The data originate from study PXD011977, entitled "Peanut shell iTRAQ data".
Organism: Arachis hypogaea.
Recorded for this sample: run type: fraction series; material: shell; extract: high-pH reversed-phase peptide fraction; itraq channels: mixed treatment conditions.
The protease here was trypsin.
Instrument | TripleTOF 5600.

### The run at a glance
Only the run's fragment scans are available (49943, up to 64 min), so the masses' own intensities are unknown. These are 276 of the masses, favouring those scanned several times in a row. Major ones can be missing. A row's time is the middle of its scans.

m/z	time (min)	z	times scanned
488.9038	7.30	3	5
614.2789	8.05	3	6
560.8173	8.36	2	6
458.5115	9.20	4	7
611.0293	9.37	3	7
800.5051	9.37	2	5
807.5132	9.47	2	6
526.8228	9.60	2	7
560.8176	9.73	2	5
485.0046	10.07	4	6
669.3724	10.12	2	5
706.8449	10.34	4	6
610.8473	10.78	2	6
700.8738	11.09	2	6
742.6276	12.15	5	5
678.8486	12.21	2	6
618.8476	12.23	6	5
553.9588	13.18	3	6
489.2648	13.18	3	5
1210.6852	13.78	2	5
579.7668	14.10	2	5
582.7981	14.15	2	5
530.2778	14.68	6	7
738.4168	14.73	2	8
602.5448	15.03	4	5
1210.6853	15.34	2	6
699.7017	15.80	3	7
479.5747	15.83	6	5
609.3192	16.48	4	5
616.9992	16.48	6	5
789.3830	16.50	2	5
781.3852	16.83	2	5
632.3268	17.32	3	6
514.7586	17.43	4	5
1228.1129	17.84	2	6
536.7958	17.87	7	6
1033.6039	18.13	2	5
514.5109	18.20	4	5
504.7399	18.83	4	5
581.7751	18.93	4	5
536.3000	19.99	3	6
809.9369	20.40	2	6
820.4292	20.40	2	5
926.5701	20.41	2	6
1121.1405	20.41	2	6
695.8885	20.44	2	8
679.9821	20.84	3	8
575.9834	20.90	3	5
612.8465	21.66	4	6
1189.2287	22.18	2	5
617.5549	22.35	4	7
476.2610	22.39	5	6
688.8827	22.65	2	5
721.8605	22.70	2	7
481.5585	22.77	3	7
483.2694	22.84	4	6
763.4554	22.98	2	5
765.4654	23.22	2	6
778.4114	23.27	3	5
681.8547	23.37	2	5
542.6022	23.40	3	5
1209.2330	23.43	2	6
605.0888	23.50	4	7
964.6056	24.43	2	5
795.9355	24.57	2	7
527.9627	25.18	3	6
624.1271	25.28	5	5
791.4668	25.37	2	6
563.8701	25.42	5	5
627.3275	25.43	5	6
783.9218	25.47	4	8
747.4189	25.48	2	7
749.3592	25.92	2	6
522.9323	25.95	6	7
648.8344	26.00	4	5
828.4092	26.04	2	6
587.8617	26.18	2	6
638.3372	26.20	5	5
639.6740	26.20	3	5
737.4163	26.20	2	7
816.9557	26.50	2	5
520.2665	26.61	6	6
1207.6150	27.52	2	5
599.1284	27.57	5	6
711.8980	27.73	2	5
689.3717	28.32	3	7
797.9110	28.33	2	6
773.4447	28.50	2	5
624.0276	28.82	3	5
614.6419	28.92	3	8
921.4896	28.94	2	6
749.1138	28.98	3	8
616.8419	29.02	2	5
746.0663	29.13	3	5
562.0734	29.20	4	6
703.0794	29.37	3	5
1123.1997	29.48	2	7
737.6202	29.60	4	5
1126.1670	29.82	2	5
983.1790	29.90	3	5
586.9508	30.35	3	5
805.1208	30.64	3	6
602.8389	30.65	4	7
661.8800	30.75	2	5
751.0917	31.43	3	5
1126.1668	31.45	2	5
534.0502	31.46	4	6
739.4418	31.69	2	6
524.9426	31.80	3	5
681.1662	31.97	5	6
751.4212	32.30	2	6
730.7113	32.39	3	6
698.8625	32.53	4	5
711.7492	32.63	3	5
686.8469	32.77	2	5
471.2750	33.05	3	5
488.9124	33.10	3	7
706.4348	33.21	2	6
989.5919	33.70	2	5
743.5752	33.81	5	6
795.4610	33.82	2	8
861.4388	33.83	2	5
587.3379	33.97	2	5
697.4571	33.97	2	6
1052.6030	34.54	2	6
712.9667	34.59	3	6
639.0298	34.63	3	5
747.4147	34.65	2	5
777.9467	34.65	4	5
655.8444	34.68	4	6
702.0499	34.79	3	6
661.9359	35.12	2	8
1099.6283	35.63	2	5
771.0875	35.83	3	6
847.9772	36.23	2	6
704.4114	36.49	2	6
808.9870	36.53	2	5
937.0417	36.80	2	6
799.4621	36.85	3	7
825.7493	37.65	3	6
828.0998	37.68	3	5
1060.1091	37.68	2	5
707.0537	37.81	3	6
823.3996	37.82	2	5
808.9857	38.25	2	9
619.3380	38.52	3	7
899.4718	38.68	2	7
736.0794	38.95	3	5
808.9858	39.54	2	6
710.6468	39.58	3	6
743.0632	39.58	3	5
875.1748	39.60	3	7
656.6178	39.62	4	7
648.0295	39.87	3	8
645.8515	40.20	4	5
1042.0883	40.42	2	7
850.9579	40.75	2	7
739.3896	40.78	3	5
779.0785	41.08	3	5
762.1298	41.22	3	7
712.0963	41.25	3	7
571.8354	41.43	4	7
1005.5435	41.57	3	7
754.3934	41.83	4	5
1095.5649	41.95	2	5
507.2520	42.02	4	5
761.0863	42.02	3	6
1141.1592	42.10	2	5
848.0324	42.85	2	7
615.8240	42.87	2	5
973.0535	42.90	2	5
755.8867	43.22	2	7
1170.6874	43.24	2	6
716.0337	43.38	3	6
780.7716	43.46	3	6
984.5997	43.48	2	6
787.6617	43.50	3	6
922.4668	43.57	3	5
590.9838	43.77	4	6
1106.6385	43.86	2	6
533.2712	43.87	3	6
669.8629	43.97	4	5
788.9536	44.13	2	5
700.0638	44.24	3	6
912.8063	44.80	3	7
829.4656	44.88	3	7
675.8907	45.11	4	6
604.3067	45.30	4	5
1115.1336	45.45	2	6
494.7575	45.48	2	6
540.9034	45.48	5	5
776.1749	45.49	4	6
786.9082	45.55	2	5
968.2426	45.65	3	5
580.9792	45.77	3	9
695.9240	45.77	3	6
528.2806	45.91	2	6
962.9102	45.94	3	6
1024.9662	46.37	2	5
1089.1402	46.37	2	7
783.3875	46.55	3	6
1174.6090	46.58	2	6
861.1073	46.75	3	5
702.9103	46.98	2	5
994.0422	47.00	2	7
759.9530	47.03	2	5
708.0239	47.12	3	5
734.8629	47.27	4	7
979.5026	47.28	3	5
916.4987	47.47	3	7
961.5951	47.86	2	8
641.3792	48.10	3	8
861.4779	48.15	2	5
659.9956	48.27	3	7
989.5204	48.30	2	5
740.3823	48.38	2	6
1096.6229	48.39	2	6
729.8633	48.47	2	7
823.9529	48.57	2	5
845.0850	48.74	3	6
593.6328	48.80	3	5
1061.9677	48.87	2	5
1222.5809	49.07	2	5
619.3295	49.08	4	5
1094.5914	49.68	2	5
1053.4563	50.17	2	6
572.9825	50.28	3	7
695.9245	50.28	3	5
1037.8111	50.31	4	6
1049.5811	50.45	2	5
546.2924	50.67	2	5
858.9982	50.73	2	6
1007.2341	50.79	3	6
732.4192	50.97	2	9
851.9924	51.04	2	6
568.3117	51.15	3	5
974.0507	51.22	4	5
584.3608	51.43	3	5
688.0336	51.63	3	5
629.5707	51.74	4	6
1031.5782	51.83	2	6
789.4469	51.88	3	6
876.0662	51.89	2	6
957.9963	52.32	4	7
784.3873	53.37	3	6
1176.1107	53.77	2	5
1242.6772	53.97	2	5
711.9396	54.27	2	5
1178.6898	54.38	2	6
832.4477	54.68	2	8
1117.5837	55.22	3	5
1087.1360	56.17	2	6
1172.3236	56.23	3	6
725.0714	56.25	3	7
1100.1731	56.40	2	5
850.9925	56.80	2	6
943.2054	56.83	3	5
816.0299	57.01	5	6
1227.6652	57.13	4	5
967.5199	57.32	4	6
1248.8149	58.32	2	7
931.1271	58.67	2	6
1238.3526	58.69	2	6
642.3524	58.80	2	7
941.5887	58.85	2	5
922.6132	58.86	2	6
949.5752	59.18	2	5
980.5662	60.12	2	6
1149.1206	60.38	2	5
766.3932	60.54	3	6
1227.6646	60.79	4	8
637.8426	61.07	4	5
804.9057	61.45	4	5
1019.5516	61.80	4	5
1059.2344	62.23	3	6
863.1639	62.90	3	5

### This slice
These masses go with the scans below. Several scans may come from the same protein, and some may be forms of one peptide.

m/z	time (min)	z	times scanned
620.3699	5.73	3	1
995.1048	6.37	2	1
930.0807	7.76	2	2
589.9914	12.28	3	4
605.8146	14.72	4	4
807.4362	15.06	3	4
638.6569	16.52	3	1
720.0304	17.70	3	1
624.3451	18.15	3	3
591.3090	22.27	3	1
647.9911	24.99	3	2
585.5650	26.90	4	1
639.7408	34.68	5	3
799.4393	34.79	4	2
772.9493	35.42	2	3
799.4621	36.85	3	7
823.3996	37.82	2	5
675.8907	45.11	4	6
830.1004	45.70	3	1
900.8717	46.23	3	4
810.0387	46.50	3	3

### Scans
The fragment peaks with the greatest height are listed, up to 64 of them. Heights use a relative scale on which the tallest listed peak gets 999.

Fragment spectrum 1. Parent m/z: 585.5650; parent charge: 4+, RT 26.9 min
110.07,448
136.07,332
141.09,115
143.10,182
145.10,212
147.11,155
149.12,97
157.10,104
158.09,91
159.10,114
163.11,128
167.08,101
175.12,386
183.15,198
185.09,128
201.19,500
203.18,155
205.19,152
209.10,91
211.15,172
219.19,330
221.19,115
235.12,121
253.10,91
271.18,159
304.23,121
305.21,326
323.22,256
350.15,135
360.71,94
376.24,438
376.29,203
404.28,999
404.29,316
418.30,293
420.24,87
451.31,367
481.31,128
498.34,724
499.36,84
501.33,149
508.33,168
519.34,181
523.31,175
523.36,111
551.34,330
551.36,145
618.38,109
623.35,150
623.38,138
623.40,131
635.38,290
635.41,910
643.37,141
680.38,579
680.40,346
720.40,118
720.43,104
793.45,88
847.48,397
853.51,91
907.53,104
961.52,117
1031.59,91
Peaks accounted for: y1 (451.31) | y2 (508.33) | y3 (623.35) | y4 (720.43) | y4++ (360.71) | b1 (418.30) | b2 (519.34) | b8 (1031.59) | b2-H2O (501.33) | tag ion (305.21)
Proposed sequence: [+304.2054]-LTLGGGNNAFPSVSPDGK[+304.2054]
Certainty: 0.90

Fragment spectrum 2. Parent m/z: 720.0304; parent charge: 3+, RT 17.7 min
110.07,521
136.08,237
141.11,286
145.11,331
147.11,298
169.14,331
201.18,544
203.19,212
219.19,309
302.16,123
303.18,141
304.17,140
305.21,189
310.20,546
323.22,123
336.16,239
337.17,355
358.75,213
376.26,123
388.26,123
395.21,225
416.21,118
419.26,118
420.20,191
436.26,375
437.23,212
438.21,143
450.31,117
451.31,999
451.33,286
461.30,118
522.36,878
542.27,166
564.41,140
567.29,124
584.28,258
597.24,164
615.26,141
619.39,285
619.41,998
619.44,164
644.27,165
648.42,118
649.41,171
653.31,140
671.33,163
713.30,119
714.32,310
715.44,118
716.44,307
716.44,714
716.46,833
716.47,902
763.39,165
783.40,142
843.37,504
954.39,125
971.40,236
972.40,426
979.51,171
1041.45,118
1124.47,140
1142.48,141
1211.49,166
Peaks accounted for: y1 (451.31) | y2 (522.36) | y3 (619.41) | y3++ (310.20) | y4 (716.46) | b3 (336.16) | b5 (584.28) | b8 (971.40) | imm(H) (110.07) | tag ion (305.21)
Proposed sequence: [+42.0106]-GVHTFEEESTSPVPPAK[+304.2054]
Certainty: 0.90

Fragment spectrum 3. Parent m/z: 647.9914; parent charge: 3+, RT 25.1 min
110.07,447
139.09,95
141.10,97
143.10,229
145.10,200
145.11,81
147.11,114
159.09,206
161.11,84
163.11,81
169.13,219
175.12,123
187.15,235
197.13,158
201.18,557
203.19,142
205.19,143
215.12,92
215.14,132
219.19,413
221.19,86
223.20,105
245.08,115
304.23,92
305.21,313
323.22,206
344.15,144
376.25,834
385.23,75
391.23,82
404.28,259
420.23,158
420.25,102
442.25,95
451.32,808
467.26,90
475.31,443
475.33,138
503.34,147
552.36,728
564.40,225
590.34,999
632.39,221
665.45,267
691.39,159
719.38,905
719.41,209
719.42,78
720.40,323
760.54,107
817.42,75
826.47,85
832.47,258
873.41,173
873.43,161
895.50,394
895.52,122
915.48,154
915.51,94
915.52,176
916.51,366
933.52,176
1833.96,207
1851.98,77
Peaks accounted for: y1 (175.12) | y7 (873.43) | b1 (404.28) | b2 (503.34) | b3 (632.39) | b4++ (385.23) | b5 (826.47) | b6++ (442.25) | imm(H) (110.07) | imm(W) (159.09) | tag ion (305.21)
Proposed sequence: [+304.2054]-VVEHGGWPSWVNDR
Certainty: 0.90

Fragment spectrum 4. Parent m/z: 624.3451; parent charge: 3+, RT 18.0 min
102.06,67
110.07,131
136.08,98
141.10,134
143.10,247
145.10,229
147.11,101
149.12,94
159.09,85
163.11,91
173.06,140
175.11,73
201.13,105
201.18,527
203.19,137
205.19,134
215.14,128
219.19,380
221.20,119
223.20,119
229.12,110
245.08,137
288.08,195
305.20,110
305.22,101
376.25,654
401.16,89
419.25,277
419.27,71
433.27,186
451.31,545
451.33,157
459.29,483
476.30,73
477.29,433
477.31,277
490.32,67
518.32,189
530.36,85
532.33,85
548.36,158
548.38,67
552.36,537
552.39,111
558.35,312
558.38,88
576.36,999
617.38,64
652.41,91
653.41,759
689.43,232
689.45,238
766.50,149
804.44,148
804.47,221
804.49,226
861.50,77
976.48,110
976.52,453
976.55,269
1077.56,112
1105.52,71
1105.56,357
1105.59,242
Peaks accounted for: y1 (451.31) | y2 (552.36) | y3 (653.41) | y4 (766.50) | b1 (376.25) | b2 (477.29) | b3 (576.36) | b4 (689.45) | b5 (804.47) | b6 (861.50) | b7 (976.52) | b8 (1105.56) | b2-H2O (459.29) | b3-H2O (558.35) | a3 (548.36) | a8 (1077.56) | int. DG (173.06) | int. LT (215.14) | int. ID (229.12) | int. DE (245.08) | int. DGD (288.08) | int. IDGD (401.16)
Proposed sequence: [+304.2054]-ATVIDGDELTTK[+304.2054]
Certainty: 0.99

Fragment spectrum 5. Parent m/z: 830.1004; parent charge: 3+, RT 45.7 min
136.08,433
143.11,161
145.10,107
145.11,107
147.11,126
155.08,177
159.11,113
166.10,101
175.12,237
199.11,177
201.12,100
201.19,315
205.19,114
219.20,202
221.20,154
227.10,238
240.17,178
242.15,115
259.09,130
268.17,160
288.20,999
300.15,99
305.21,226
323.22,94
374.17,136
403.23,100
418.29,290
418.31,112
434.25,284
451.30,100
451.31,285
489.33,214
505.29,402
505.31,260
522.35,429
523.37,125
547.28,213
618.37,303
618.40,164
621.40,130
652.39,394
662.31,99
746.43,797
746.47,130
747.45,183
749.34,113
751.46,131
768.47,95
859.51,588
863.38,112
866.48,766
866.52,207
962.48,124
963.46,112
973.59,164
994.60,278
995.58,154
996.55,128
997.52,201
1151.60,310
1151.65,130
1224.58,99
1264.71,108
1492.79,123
Peaks accounted for: y1 (175.12) | y2 (288.20) | y3 (403.23) | y5 (547.28) | y6 (662.31) | y7 (749.34) | y8 (863.38) | y11 (1224.58) | b2 (489.33) | b3 (652.39) | b4 (751.46) | b5 (866.48) | b6 (997.52) | b8 (1151.60) | b9 (1264.71) | imm(Y) (136.08)
Proposed sequence: [+304.2054]-IAYVDMPGIYVVNSDGSN[+0.9840]LR
Certainty: 0.99

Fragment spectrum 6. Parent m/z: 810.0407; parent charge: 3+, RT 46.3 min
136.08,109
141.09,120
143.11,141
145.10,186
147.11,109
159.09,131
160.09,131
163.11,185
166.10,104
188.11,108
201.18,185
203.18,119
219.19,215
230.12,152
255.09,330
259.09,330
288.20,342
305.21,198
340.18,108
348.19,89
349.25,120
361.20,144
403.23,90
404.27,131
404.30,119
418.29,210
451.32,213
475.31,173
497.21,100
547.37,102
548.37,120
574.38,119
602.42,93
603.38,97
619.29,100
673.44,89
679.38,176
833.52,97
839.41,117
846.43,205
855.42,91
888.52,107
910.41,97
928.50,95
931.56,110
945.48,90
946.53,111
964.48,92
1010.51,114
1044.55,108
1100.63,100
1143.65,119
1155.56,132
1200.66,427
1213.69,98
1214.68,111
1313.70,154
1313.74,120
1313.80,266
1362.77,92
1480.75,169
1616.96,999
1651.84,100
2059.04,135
Peaks accounted for: b4 (679.38) | b5 (839.41) | imm(Y) (136.08) | imm(W) (159.09)
Proposed sequence: [+304.2054]-GGPYC[+57.0215]AFEDLHWLSNM[+15.9949]PN
Certainty: 0.55

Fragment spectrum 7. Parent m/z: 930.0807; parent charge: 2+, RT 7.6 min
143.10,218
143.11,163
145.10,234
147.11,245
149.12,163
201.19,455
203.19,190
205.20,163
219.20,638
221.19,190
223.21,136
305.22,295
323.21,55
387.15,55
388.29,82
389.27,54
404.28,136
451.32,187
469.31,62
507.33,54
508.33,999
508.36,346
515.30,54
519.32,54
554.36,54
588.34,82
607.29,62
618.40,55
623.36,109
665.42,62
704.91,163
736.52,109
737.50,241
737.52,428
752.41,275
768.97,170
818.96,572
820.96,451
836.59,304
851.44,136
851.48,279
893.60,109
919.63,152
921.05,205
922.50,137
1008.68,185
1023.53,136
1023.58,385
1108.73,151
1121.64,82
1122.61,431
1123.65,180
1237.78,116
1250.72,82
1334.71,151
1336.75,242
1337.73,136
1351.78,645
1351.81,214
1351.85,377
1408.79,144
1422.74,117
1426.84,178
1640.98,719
Peaks accounted for: y1 (451.32) | y2 (508.33) | y3 (623.36) | y4 (752.41) | y5 (851.48) | y6 (922.50) | y7 (1023.58) | y8 (1122.61) | b1 (737.52) | b2 (836.59) | b4 (1008.68) | b7 (1351.81) | b8++ (704.91) | b3-H2O (919.63) | parent-H2O++ (921.05)
Proposed sequence: [+304.2054]-K[+304.2054]VTAVEDGK[+304.2054]
Certainty: 0.99

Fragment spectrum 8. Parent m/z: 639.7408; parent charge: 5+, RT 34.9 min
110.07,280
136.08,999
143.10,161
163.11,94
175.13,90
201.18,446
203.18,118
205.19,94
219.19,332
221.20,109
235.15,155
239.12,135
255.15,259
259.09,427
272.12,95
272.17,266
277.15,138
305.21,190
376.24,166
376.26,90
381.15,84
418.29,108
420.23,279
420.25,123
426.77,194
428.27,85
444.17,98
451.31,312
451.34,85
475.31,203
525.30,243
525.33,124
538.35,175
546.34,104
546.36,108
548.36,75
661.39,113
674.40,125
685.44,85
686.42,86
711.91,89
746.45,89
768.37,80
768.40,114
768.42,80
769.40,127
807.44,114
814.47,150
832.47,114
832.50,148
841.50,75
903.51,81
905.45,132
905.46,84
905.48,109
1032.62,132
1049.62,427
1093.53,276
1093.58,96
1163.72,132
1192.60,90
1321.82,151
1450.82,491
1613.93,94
Peaks accounted for: y2 (272.17) | y7 (768.40) | y8 (905.46) | y10 (1093.53) | y11 (1192.60) | b2++ (426.77) | b5 (1163.72) | b7 (1321.82) | b8 (1450.82) | b9 (1613.93) | b9++ (807.44) | y2-NH3 (255.15) | b4-H2O (1032.62) | int. HEN (381.15) | imm(H) (110.07) | imm(Y) (136.08) | tag ion (305.21)
Proposed sequence: [+304.2054]-DK[+304.2054]PTLTGEYLIYVSTHENPGVPR
Certainty: 0.90

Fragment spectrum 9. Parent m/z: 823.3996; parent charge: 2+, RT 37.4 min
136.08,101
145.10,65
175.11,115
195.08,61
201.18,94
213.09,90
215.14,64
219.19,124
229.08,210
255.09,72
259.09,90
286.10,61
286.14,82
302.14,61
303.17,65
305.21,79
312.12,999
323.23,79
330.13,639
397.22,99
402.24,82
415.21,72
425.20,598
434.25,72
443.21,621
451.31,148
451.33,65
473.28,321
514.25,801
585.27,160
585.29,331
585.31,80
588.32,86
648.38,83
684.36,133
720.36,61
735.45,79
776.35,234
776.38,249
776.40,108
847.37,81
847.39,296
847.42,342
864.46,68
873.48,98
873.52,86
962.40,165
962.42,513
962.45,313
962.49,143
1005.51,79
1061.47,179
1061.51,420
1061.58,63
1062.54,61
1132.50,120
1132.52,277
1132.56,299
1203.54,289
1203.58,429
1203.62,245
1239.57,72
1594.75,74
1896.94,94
Peaks accounted for: nothing assigned
Proposed sequence: no reliable match

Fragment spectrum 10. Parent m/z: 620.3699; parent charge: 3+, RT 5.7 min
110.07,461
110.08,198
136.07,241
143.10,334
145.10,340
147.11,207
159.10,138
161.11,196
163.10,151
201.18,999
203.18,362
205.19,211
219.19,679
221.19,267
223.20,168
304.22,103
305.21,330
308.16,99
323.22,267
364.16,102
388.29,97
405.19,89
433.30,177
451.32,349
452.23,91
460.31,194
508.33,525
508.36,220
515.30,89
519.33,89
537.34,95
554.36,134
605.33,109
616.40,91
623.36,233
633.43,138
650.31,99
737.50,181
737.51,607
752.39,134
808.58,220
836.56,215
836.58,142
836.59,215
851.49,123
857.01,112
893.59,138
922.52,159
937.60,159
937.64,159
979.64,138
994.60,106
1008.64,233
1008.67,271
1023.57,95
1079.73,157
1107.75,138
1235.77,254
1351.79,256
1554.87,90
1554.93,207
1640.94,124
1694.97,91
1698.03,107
The same neutral mass as scan 7, at another charge, but 2 min earlier. Recurring here: that scan's b4, b7, y1, y2, y3, y5, y6 and y7.
Peaks accounted for: y1 (451.32) | y2 (508.33) | y3 (623.36) | y5 (851.49) | y6 (922.52) | y7 (1023.57) | b1 (737.51) | b2 (836.58) | b3 (937.64) | b4 (1008.67) | b5 (1107.75) | b7 (1351.79) | b3-H2O++ (460.31) | a2 (808.58)
Proposed sequence: [+304.2054]-K[+304.2054]VTAVEDGK[+304.2054]
Certainty: 0.99

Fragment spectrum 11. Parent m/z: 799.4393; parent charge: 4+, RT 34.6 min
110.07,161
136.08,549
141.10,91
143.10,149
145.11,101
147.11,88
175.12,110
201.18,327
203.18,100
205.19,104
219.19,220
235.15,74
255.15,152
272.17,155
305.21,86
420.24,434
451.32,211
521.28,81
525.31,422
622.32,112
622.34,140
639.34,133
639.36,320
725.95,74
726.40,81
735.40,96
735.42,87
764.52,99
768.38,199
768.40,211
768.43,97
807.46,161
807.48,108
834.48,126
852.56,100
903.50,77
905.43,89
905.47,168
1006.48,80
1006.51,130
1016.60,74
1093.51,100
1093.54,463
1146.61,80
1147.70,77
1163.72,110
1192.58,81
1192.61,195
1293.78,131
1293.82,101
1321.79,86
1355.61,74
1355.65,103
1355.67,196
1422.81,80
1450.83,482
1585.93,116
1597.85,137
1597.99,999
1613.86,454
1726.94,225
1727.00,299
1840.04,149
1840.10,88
Same neutral mass as scan 8, at another charge and at about the same time. The peaks in common include scan 8's b7, b8, b9++, y2, y7, y8, y10 and y11.
Peaks accounted for: y1 (175.12) | y2 (272.17) | y5 (525.31) | y6 (639.36) | y7 (768.40) | y8 (905.47) | y9 (1006.51) | y10 (1093.54) | y11 (1192.61) | y12 (1355.67) | b1 (420.24) | b5 (1163.72) | b7 (1321.79) | b8 (1450.83) | b9++ (807.46) | b10 (1727.00) | b11 (1840.04) | y2-NH3 (255.15) | y6-NH3 (622.34) | imm(H) (110.07) | imm(Y) (136.08) | tag ion (305.21)
Proposed sequence: [+304.2054]-DK[+304.2054]PTLTGEYLIYVSTHENPGVPR
Certainty: 0.99

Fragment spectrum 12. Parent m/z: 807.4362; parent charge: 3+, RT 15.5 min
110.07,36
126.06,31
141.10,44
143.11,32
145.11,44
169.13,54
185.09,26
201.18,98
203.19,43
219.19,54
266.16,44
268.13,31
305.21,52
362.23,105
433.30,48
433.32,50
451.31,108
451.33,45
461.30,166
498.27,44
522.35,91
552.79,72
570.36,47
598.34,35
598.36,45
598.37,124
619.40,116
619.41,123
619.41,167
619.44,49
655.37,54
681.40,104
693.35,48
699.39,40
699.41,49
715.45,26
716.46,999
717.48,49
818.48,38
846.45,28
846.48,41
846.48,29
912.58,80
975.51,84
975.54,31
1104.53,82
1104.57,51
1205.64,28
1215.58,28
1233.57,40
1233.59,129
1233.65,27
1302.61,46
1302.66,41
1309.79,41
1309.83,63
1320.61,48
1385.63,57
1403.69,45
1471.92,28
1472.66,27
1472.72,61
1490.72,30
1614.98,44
Against scan 2, this peptide measures about 262.22 Da heavier. Shared peaks include scan 2's y2, y3 and y4. Shifted by that mass: scan 2's b8 to 1233.59.
Peaks accounted for: y2 (522.35) | y3 (619.41) | y4 (716.46) | y6 (912.58) | b1 (362.23) | b2 (461.30) | b3 (598.36) | b4 (699.41) | b5 (846.48) | b6 (975.51) | b7 (1104.57) | b7++ (552.79) | b8 (1233.59) | b4-H2O (681.40) | b8-H2O (1215.58) | b9-H2O (1302.61) | b10-H2O (1403.69) | b11-H2O (1490.72) | a2 (433.32) | a3 (570.36) | a5 (818.48) | imm(H) (110.07)
Proposed sequence: [+304.2054]-GVHTFEEESTSPVPPAK[+304.2054]
Certainty: 0.99

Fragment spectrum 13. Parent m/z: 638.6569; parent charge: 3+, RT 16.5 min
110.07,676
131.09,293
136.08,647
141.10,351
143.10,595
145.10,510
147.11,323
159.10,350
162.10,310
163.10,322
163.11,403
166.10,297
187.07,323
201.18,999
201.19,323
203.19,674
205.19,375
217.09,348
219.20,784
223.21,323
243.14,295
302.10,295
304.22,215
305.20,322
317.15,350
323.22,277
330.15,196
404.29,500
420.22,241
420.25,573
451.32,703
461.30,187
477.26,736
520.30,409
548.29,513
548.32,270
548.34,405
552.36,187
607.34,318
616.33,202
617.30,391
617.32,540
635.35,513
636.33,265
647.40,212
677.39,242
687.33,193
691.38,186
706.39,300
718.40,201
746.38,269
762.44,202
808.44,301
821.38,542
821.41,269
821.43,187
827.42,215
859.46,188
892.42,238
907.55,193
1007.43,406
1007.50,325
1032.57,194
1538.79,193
Peaks accounted for: y5 (907.55) | b1 (420.25) | b2 (477.26) | b3 (548.29) | b6 (821.41) | b7 (892.42) | b8 (1007.43) | b10 (1538.79) | b11++ (827.42) | y2-H2O (243.14) | b4-H2O (617.32) | a3 (520.30)
Proposed sequence: [+304.2054]-DGASADADVK[+304.2054]DEL
Certainty: 0.99

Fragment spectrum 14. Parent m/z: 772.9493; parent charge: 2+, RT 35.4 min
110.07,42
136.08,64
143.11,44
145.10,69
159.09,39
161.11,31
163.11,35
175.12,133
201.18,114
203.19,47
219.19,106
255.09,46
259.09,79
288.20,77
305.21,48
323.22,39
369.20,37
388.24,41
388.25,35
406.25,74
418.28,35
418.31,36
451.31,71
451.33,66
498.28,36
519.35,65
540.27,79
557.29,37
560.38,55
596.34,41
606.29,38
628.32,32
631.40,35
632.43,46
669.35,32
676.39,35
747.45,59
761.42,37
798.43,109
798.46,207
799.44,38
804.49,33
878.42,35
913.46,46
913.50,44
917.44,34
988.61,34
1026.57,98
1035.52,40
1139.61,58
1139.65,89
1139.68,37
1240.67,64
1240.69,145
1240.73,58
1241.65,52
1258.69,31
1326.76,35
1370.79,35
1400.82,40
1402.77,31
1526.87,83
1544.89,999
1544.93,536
Peaks accounted for: y1 (175.12) | y5 (557.29) | y8 (798.46) | y9 (913.46) | y10 (1026.57) | y11 (1139.65) | b2 (519.35) | b3 (632.43) | b4 (747.45) | b5 (804.49) | b7 (988.61) | b11 (1370.79) | y5-NH3 (540.27)
Proposed sequence: [+304.2054]-TILDGLAPLGDR
Certainty: 0.99

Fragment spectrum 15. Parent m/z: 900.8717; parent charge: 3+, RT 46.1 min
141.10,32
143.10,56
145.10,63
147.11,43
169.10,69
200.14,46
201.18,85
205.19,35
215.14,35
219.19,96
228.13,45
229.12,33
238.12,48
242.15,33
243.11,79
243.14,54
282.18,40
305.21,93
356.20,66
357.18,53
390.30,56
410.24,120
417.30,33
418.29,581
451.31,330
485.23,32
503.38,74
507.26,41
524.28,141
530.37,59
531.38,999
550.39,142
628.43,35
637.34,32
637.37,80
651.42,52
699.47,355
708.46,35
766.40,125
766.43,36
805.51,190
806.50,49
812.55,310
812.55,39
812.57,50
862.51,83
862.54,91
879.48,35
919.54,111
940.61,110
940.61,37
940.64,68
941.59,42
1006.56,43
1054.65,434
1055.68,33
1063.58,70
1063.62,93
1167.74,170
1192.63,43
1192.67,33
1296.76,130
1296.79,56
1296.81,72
Peaks accounted for: y1 (451.31) | y2 (550.39) | y4 (708.46) | y5 (805.51) | y6 (862.54) | y7 (919.54) | y9 (1063.62) | y10 (1192.63) | b1 (418.29) | b2 (531.38) | b3 (628.43) | b4 (699.47) | b5 (812.55) | b6 (940.61) | b7 (1054.65) | b8 (1167.74) | b9 (1296.79) | a1 (390.30) | a2 (503.38) | int. PA (169.10) | int. NI-CO (200.14) | int. NI (228.13) | int. QN (243.11) | int. IPA (282.18) | int. NIE (357.18) | int. PAIQ (410.24) | int. QNIE (485.23) | int. PAIQN (524.28) | int. PAIQNI (637.37) | tag ion (305.21)
Proposed sequence: [+304.2054]-LIPAIQNIEIVEGSGGPGTVK[+304.2054]
Certainty: 0.99

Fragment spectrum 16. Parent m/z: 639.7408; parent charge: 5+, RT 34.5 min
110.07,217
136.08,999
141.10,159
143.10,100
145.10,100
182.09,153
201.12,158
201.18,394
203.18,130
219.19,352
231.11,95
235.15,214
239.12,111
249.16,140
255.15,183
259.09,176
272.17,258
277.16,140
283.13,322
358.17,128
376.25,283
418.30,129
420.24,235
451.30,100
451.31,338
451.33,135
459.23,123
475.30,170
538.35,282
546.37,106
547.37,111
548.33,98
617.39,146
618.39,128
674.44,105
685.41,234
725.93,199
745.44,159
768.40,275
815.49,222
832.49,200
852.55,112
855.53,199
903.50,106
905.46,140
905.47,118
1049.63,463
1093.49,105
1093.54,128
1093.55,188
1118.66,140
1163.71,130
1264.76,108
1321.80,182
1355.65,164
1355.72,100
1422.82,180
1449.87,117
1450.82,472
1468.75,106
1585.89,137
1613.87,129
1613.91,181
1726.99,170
Same precursor as scan 8 and at about the same time. Recurring here: that scan's b5, b7, b8, b9, y2, y7, y8 and y10.
Peaks accounted for: y2 (272.17) | y7 (768.40) | y8 (905.46) | y10 (1093.54) | y12 (1355.65) | y13 (1468.75) | b1 (420.24) | b2 (852.55) | b3++ (475.30) | b5 (1163.71) | b6 (1264.76) | b7 (1321.80) | b8 (1450.82) | b8++ (725.93) | b9 (1613.91) | b10 (1726.99) | y2-NH3 (255.15) | imm(H) (110.07) | imm(Y) (136.08)
Proposed sequence: [+304.2054]-DK[+304.2054]PTLTGEYLIYVSTHENPGVPR
Certainty: 0.99

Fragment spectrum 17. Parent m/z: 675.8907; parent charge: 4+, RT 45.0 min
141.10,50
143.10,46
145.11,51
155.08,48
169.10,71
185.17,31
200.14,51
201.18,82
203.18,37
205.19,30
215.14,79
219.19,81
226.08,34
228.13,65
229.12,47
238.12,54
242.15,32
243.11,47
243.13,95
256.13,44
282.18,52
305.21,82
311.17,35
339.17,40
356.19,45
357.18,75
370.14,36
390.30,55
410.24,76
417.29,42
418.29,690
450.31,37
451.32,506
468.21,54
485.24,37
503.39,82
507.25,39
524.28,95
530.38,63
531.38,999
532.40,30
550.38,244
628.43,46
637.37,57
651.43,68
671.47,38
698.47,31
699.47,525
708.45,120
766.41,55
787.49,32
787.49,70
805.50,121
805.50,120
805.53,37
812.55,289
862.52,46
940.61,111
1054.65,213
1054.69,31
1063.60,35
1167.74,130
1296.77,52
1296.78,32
The same neutral mass as scan 15, in a different charge state. Recurring here: scan 15's b8, b9, y1, y2, y4, y5, y6 and y9.
Peaks accounted for: y1 (451.32) | y2 (550.38) | y3 (651.43) | y4 (708.45) | y5 (805.50) | y6 (862.52) | y9 (1063.60) | b1 (418.29) | b2 (531.38) | b3 (628.43) | b4 (699.47) | b5 (812.55) | b6 (940.61) | b7 (1054.65) | b8 (1167.74) | b9 (1296.78) | y5-H2O (787.49) | a1 (390.30) | a2 (503.39) | a4 (671.47) | int. PA-CO (141.10) | int. GP (155.08) | int. PA (169.10) | int. NI-CO (200.14) | int. IE-CO (215.14) | int. NI (228.13) | int. IQ (242.15) | int. IE (243.13) | int. IPA (282.18) | int. NIE (357.18) | int. QNIE (485.24) | int. PAIQN (524.28) | int. PAIQNI (637.37) | tag ion (305.21)
Proposed sequence: [+304.2054]-LIPAIQNIEIVEGSGGPGTVK[+304.2054]
Certainty: 0.99

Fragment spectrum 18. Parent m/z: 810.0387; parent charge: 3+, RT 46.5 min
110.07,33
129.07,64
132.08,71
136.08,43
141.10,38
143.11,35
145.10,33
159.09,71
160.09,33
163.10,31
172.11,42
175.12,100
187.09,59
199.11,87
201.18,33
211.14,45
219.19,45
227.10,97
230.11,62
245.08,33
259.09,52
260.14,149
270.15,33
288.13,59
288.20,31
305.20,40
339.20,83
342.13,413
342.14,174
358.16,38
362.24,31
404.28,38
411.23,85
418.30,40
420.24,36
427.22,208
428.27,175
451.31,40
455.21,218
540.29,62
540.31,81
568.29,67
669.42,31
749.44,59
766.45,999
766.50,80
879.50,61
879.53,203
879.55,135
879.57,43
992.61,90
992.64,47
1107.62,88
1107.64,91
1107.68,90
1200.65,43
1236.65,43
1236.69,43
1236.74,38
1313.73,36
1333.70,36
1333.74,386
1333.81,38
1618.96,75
Peaks accounted for: nothing assigned
Proposed sequence: unknown

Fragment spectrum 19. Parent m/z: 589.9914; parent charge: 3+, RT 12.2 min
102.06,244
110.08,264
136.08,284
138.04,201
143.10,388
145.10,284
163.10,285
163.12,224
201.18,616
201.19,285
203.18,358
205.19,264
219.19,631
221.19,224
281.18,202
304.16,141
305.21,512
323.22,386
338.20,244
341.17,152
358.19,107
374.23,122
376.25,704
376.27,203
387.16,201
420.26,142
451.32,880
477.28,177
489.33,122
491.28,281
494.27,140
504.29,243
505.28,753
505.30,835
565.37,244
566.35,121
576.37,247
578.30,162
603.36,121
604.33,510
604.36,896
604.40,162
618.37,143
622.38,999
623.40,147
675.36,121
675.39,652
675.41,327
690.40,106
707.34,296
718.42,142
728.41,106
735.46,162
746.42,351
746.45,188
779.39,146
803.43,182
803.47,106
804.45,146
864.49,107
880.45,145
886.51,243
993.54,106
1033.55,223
Peaks accounted for: y1 (451.32) | y2 (565.37) | y3 (622.38) | y4 (735.46) | y5 (864.49) | b1 (376.25) | b2 (505.30) | b3 (604.36) | b4 (675.39) | b5 (746.45) | b6 (803.47) | b8 (1033.55) | b5-H2O (728.41) | b7-H2O (886.51) | a3 (576.37) | imm(E) (102.06) | tag ion (305.21)
Proposed sequence: [+304.2054]-AEVAAGTEIGNK[+304.2054]
Certainty: 0.99

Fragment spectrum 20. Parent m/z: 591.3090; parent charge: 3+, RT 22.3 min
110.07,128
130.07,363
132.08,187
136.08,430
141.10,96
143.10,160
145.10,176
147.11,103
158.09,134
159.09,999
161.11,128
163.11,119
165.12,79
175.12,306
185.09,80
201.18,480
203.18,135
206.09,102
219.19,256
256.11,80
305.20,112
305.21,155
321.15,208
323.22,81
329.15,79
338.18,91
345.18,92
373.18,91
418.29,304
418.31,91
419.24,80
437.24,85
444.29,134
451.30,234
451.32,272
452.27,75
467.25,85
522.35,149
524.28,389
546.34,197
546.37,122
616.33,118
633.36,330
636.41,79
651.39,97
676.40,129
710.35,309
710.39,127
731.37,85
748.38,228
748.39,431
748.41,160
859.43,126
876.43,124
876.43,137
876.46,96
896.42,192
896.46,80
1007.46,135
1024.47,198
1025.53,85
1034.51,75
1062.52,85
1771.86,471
Peaks accounted for: y1 (175.12) | y2 (338.18) | y3 (437.24) | y4 (524.28) | y5 (710.35) | y6 (896.46) | y7 (1024.47) | b3 (633.36) | b4 (748.39) | b5 (876.43) | b6 (1062.52) | y1-NH3 (158.09) | y2-NH3 (321.15) | y3-H2O (419.24) | y7-NH3 (1007.46) | b3-NH3 (616.33) | b4-NH3 (731.37) | b5-NH3 (859.43) | parent (1771.86) | imm(Y) (136.08) | imm(W) (159.09) | tag ion (305.21)
Proposed sequence: [+304.2054]-RGDDQWWSVYR
Certainty: 0.99

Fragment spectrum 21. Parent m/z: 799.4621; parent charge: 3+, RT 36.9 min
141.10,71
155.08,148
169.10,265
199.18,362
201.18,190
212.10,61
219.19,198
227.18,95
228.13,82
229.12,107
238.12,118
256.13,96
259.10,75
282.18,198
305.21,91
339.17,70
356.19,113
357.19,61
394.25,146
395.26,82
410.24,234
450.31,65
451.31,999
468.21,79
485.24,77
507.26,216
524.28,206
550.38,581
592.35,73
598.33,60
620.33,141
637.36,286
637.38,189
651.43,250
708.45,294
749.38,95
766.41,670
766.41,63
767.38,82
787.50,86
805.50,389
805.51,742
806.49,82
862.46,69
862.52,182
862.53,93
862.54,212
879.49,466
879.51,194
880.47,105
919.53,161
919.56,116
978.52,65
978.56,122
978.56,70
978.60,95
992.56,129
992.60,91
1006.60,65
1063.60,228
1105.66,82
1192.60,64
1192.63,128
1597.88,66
Against scan 17, this peptide measures about 304.17 Da lighter. The peaks in common include scan 17's y1, y2, y3, y4, y5, y6 and y9.
Peaks accounted for: y1 (451.31) | y2 (550.38) | y3 (651.43) | y4 (708.45) | y5 (805.51) | y6 (862.53) | y7 (919.56) | y8 (1006.60) | y9 (1063.60) | y10 (1192.63) | b2 (227.18) | b4 (395.26) | b9 (992.56) | b10 (1105.66) | y5-H2O (787.50) | y5-H2O++ (394.25) | y11-H2O++ (637.36) | a2 (199.18) | int. GP (155.08) | int. PA (169.10) | int. GGP (212.10) | int. NI (228.13) | int. VE (229.12) | int. PGT (256.13) | int. IPA (282.18) | int. IQN (356.19) | int. PAIQ (410.24) | int. PAIQN (524.28) | tag ion (305.21)
Proposed sequence: LIPAIQNIEIVEGSGGPGTVK[+304.2054]
Certainty: 0.95

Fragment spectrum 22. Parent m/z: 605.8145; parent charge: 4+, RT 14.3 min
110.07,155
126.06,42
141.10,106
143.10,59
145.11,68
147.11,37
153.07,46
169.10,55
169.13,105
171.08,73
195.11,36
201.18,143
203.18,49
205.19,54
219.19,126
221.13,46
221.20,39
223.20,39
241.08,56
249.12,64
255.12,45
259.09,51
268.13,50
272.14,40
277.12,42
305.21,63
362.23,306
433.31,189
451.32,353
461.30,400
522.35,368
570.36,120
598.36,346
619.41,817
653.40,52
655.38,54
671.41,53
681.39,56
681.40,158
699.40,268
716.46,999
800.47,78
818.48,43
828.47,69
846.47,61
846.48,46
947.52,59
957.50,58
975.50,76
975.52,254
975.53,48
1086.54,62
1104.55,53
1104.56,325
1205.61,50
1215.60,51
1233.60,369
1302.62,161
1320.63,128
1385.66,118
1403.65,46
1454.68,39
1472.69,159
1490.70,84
The same neutral mass as scan 12, in a different charge state. The peaks in common include scan 12's b4, b5, b6, b7, b8, y2, y3 and y4.
Peaks accounted for: y1 (451.32) | y2 (522.35) | y3 (619.41) | y4 (716.46) | b1 (362.23) | b2 (461.30) | b3 (598.36) | b4 (699.40) | b5 (846.48) | b6 (975.52) | b7 (1104.56) | b8 (1233.60) | b9 (1320.63) | b4-H2O (681.40) | b5-H2O (828.47) | b6-H2O (957.50) | b7-H2O (1086.54) | b8-H2O (1215.60) | b9-H2O (1302.62) | b10-H2O (1403.65) | b11-H2O (1490.70) | a2 (433.31) | a3 (570.36) | a4 (671.41) | a5 (818.48) | a6 (947.52) | a8 (1205.61) | int. TF (249.12) | int. EE (259.09) | imm(H) (110.07) | tag ion (305.21)
Proposed sequence: [+304.2054]-GVHTFEEESTSPVPPAK[+304.2054]
Certainty: 0.99

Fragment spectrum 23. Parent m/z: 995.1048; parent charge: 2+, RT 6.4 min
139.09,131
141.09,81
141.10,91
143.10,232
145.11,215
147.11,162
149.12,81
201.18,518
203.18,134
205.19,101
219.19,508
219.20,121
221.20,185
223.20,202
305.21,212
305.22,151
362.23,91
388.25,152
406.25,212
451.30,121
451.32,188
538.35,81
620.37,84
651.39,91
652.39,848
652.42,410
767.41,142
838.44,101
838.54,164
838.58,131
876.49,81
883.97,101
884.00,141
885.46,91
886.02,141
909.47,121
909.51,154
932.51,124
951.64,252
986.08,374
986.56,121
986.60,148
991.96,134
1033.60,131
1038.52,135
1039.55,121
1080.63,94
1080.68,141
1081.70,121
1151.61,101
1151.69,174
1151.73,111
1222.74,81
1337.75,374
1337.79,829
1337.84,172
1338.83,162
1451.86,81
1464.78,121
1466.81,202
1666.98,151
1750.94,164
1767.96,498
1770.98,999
Peaks accounted for: y1 (451.32) | y2 (538.35) | y4 (652.39) | y5 (767.41) | y6 (838.44) | y7 (909.51) | y8 (1038.52) | y9 (1151.61) | b1 (406.25) | b2 (838.54) | b3 (951.64) | b4 (1080.68) | b5 (1151.73) | b6 (1222.74) | b7 (1337.79) | b9 (1451.86) | parent-H2O++ (986.08) | parent-NH3++ (986.56)
Proposed sequence: [+304.2054]-TK[+304.2054]LEAADGGSK[+304.2054]
Certainty: 0.99

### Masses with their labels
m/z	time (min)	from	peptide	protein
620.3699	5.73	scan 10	[+304.2054]-K[+304.2054]VTAVEDGK[+304.2054]	Bet v I/Major latex protein domain-containing protein (A0A444ZFF7)
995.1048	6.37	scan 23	[+304.2054]-TK[+304.2054]LEAADGGSK[+304.2054]	Bet v I/Major latex protein domain-containing protein (A0A444ZFF7)
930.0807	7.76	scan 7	[+304.2054]-K[+304.2054]VTAVEDGK[+304.2054]	Bet v I/Major latex protein domain-containing protein (A0A444ZFF7)
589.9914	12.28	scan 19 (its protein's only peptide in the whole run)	[+304.2054]-AEVAAGTEIGNK[+304.2054]	adenylate kinase (A0A445DYJ2) (rests on one peptide)
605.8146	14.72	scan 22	[+304.2054]-GVHTFEEESTSPVPPAK[+304.2054]	Bet v I/Major latex protein domain-containing protein (A0A444ZFF7)
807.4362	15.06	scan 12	[+304.2054]-GVHTFEEESTSPVPPAK[+304.2054]	Bet v I/Major latex protein domain-containing protein (A0A444ZFF7)
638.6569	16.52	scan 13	[+304.2054]-DGASADADVK[+304.2054]DEL	Endoplasmin homolog (A0A445CCH7)
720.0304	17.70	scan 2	[+42.0106]-GVHTFEEESTSPVPPAK[+304.2054]	Bet v I/Major latex protein domain-containing protein (A0A444ZFF7)
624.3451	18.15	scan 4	[+304.2054]-ATVIDGDELTTK[+304.2054]	Bet v I/Major latex protein domain-containing protein (A0A444ZFF7)
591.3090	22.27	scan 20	[+304.2054]-RGDDQWWSVYR	Dipeptidylpeptidase IV N-terminal domain-containing protein (A0A445BT13)
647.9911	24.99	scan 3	[+304.2054]-VVEHGGWPSWVNDR	Dipeptidylpeptidase IV N-terminal domain-containing protein (A0A445BT13)
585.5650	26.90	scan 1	[+304.2054]-LTLGGGNNAFPSVSPDGK[+304.2054]	Dipeptidylpeptidase IV N-terminal domain-containing protein (A0A445BT13)
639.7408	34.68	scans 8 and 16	[+304.2054]-DK[+304.2054]PTLTGEYLIYVSTHENPGVPR	Dipeptidylpeptidase IV N-terminal domain-containing protein (A0A445BT13)
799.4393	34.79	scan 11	[+304.2054]-DK[+304.2054]PTLTGEYLIYVSTHENPGVPR	Dipeptidylpeptidase IV N-terminal domain-containing protein (A0A445BT13)
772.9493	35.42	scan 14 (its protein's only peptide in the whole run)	[+304.2054]-TILDGLAPLGDR	Protein kinase domain-containing protein (A0A444YZ99) (rests on one peptide)
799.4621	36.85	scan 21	LIPAIQNIEIVEGSGGPGTVK[+304.2054]	Bet v I/Major latex protein domain-containing protein (A0A444ZFF7)
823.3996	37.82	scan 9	no label	-
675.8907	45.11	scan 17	[+304.2054]-LIPAIQNIEIVEGSGGPGTVK[+304.2054]	Bet v I/Major latex protein domain-containing protein (A0A444ZFF7)
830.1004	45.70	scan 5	[+304.2054]-IAYVDMPGIYVVNSDGSN[+0.9840]LR	Dipeptidylpeptidase IV N-terminal domain-containing protein (A0A445BT13)
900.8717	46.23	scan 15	[+304.2054]-LIPAIQNIEIVEGSGGPGTVK[+304.2054]	Bet v I/Major latex protein domain-containing protein (A0A444ZFF7)
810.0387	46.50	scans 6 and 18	[+304.2054]-GGPYC[+57.0215]AFEDLHWLSNM[+15.9949]PN (uncertain)	Dipeptidylpeptidase IV N-terminal domain-containing protein (A0A445BT13), if the peptide is right

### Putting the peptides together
- Scans 1, 3, 5, 8, 11, 16 and 20: 5 peptides of Dipeptidylpeptidase IV N-terminal domain-containing protein (Ahy_A08g038268, A0A445BT13). These scans cover residues 158-180, 253-266, 273-283, 420-439 and 491-508 of its 703 residues. Scan 6 may belong here too.
- Scans 2, 4, 7, 10, 12, 15, 17, 21, 22 and 23: 5 peptides of Bet v I/Major latex protein domain-containing protein (Ahy_B04g070188, A0A444ZFF7). These scans cover residues 2-18, 22-63 and 102-112 of its 153 residues.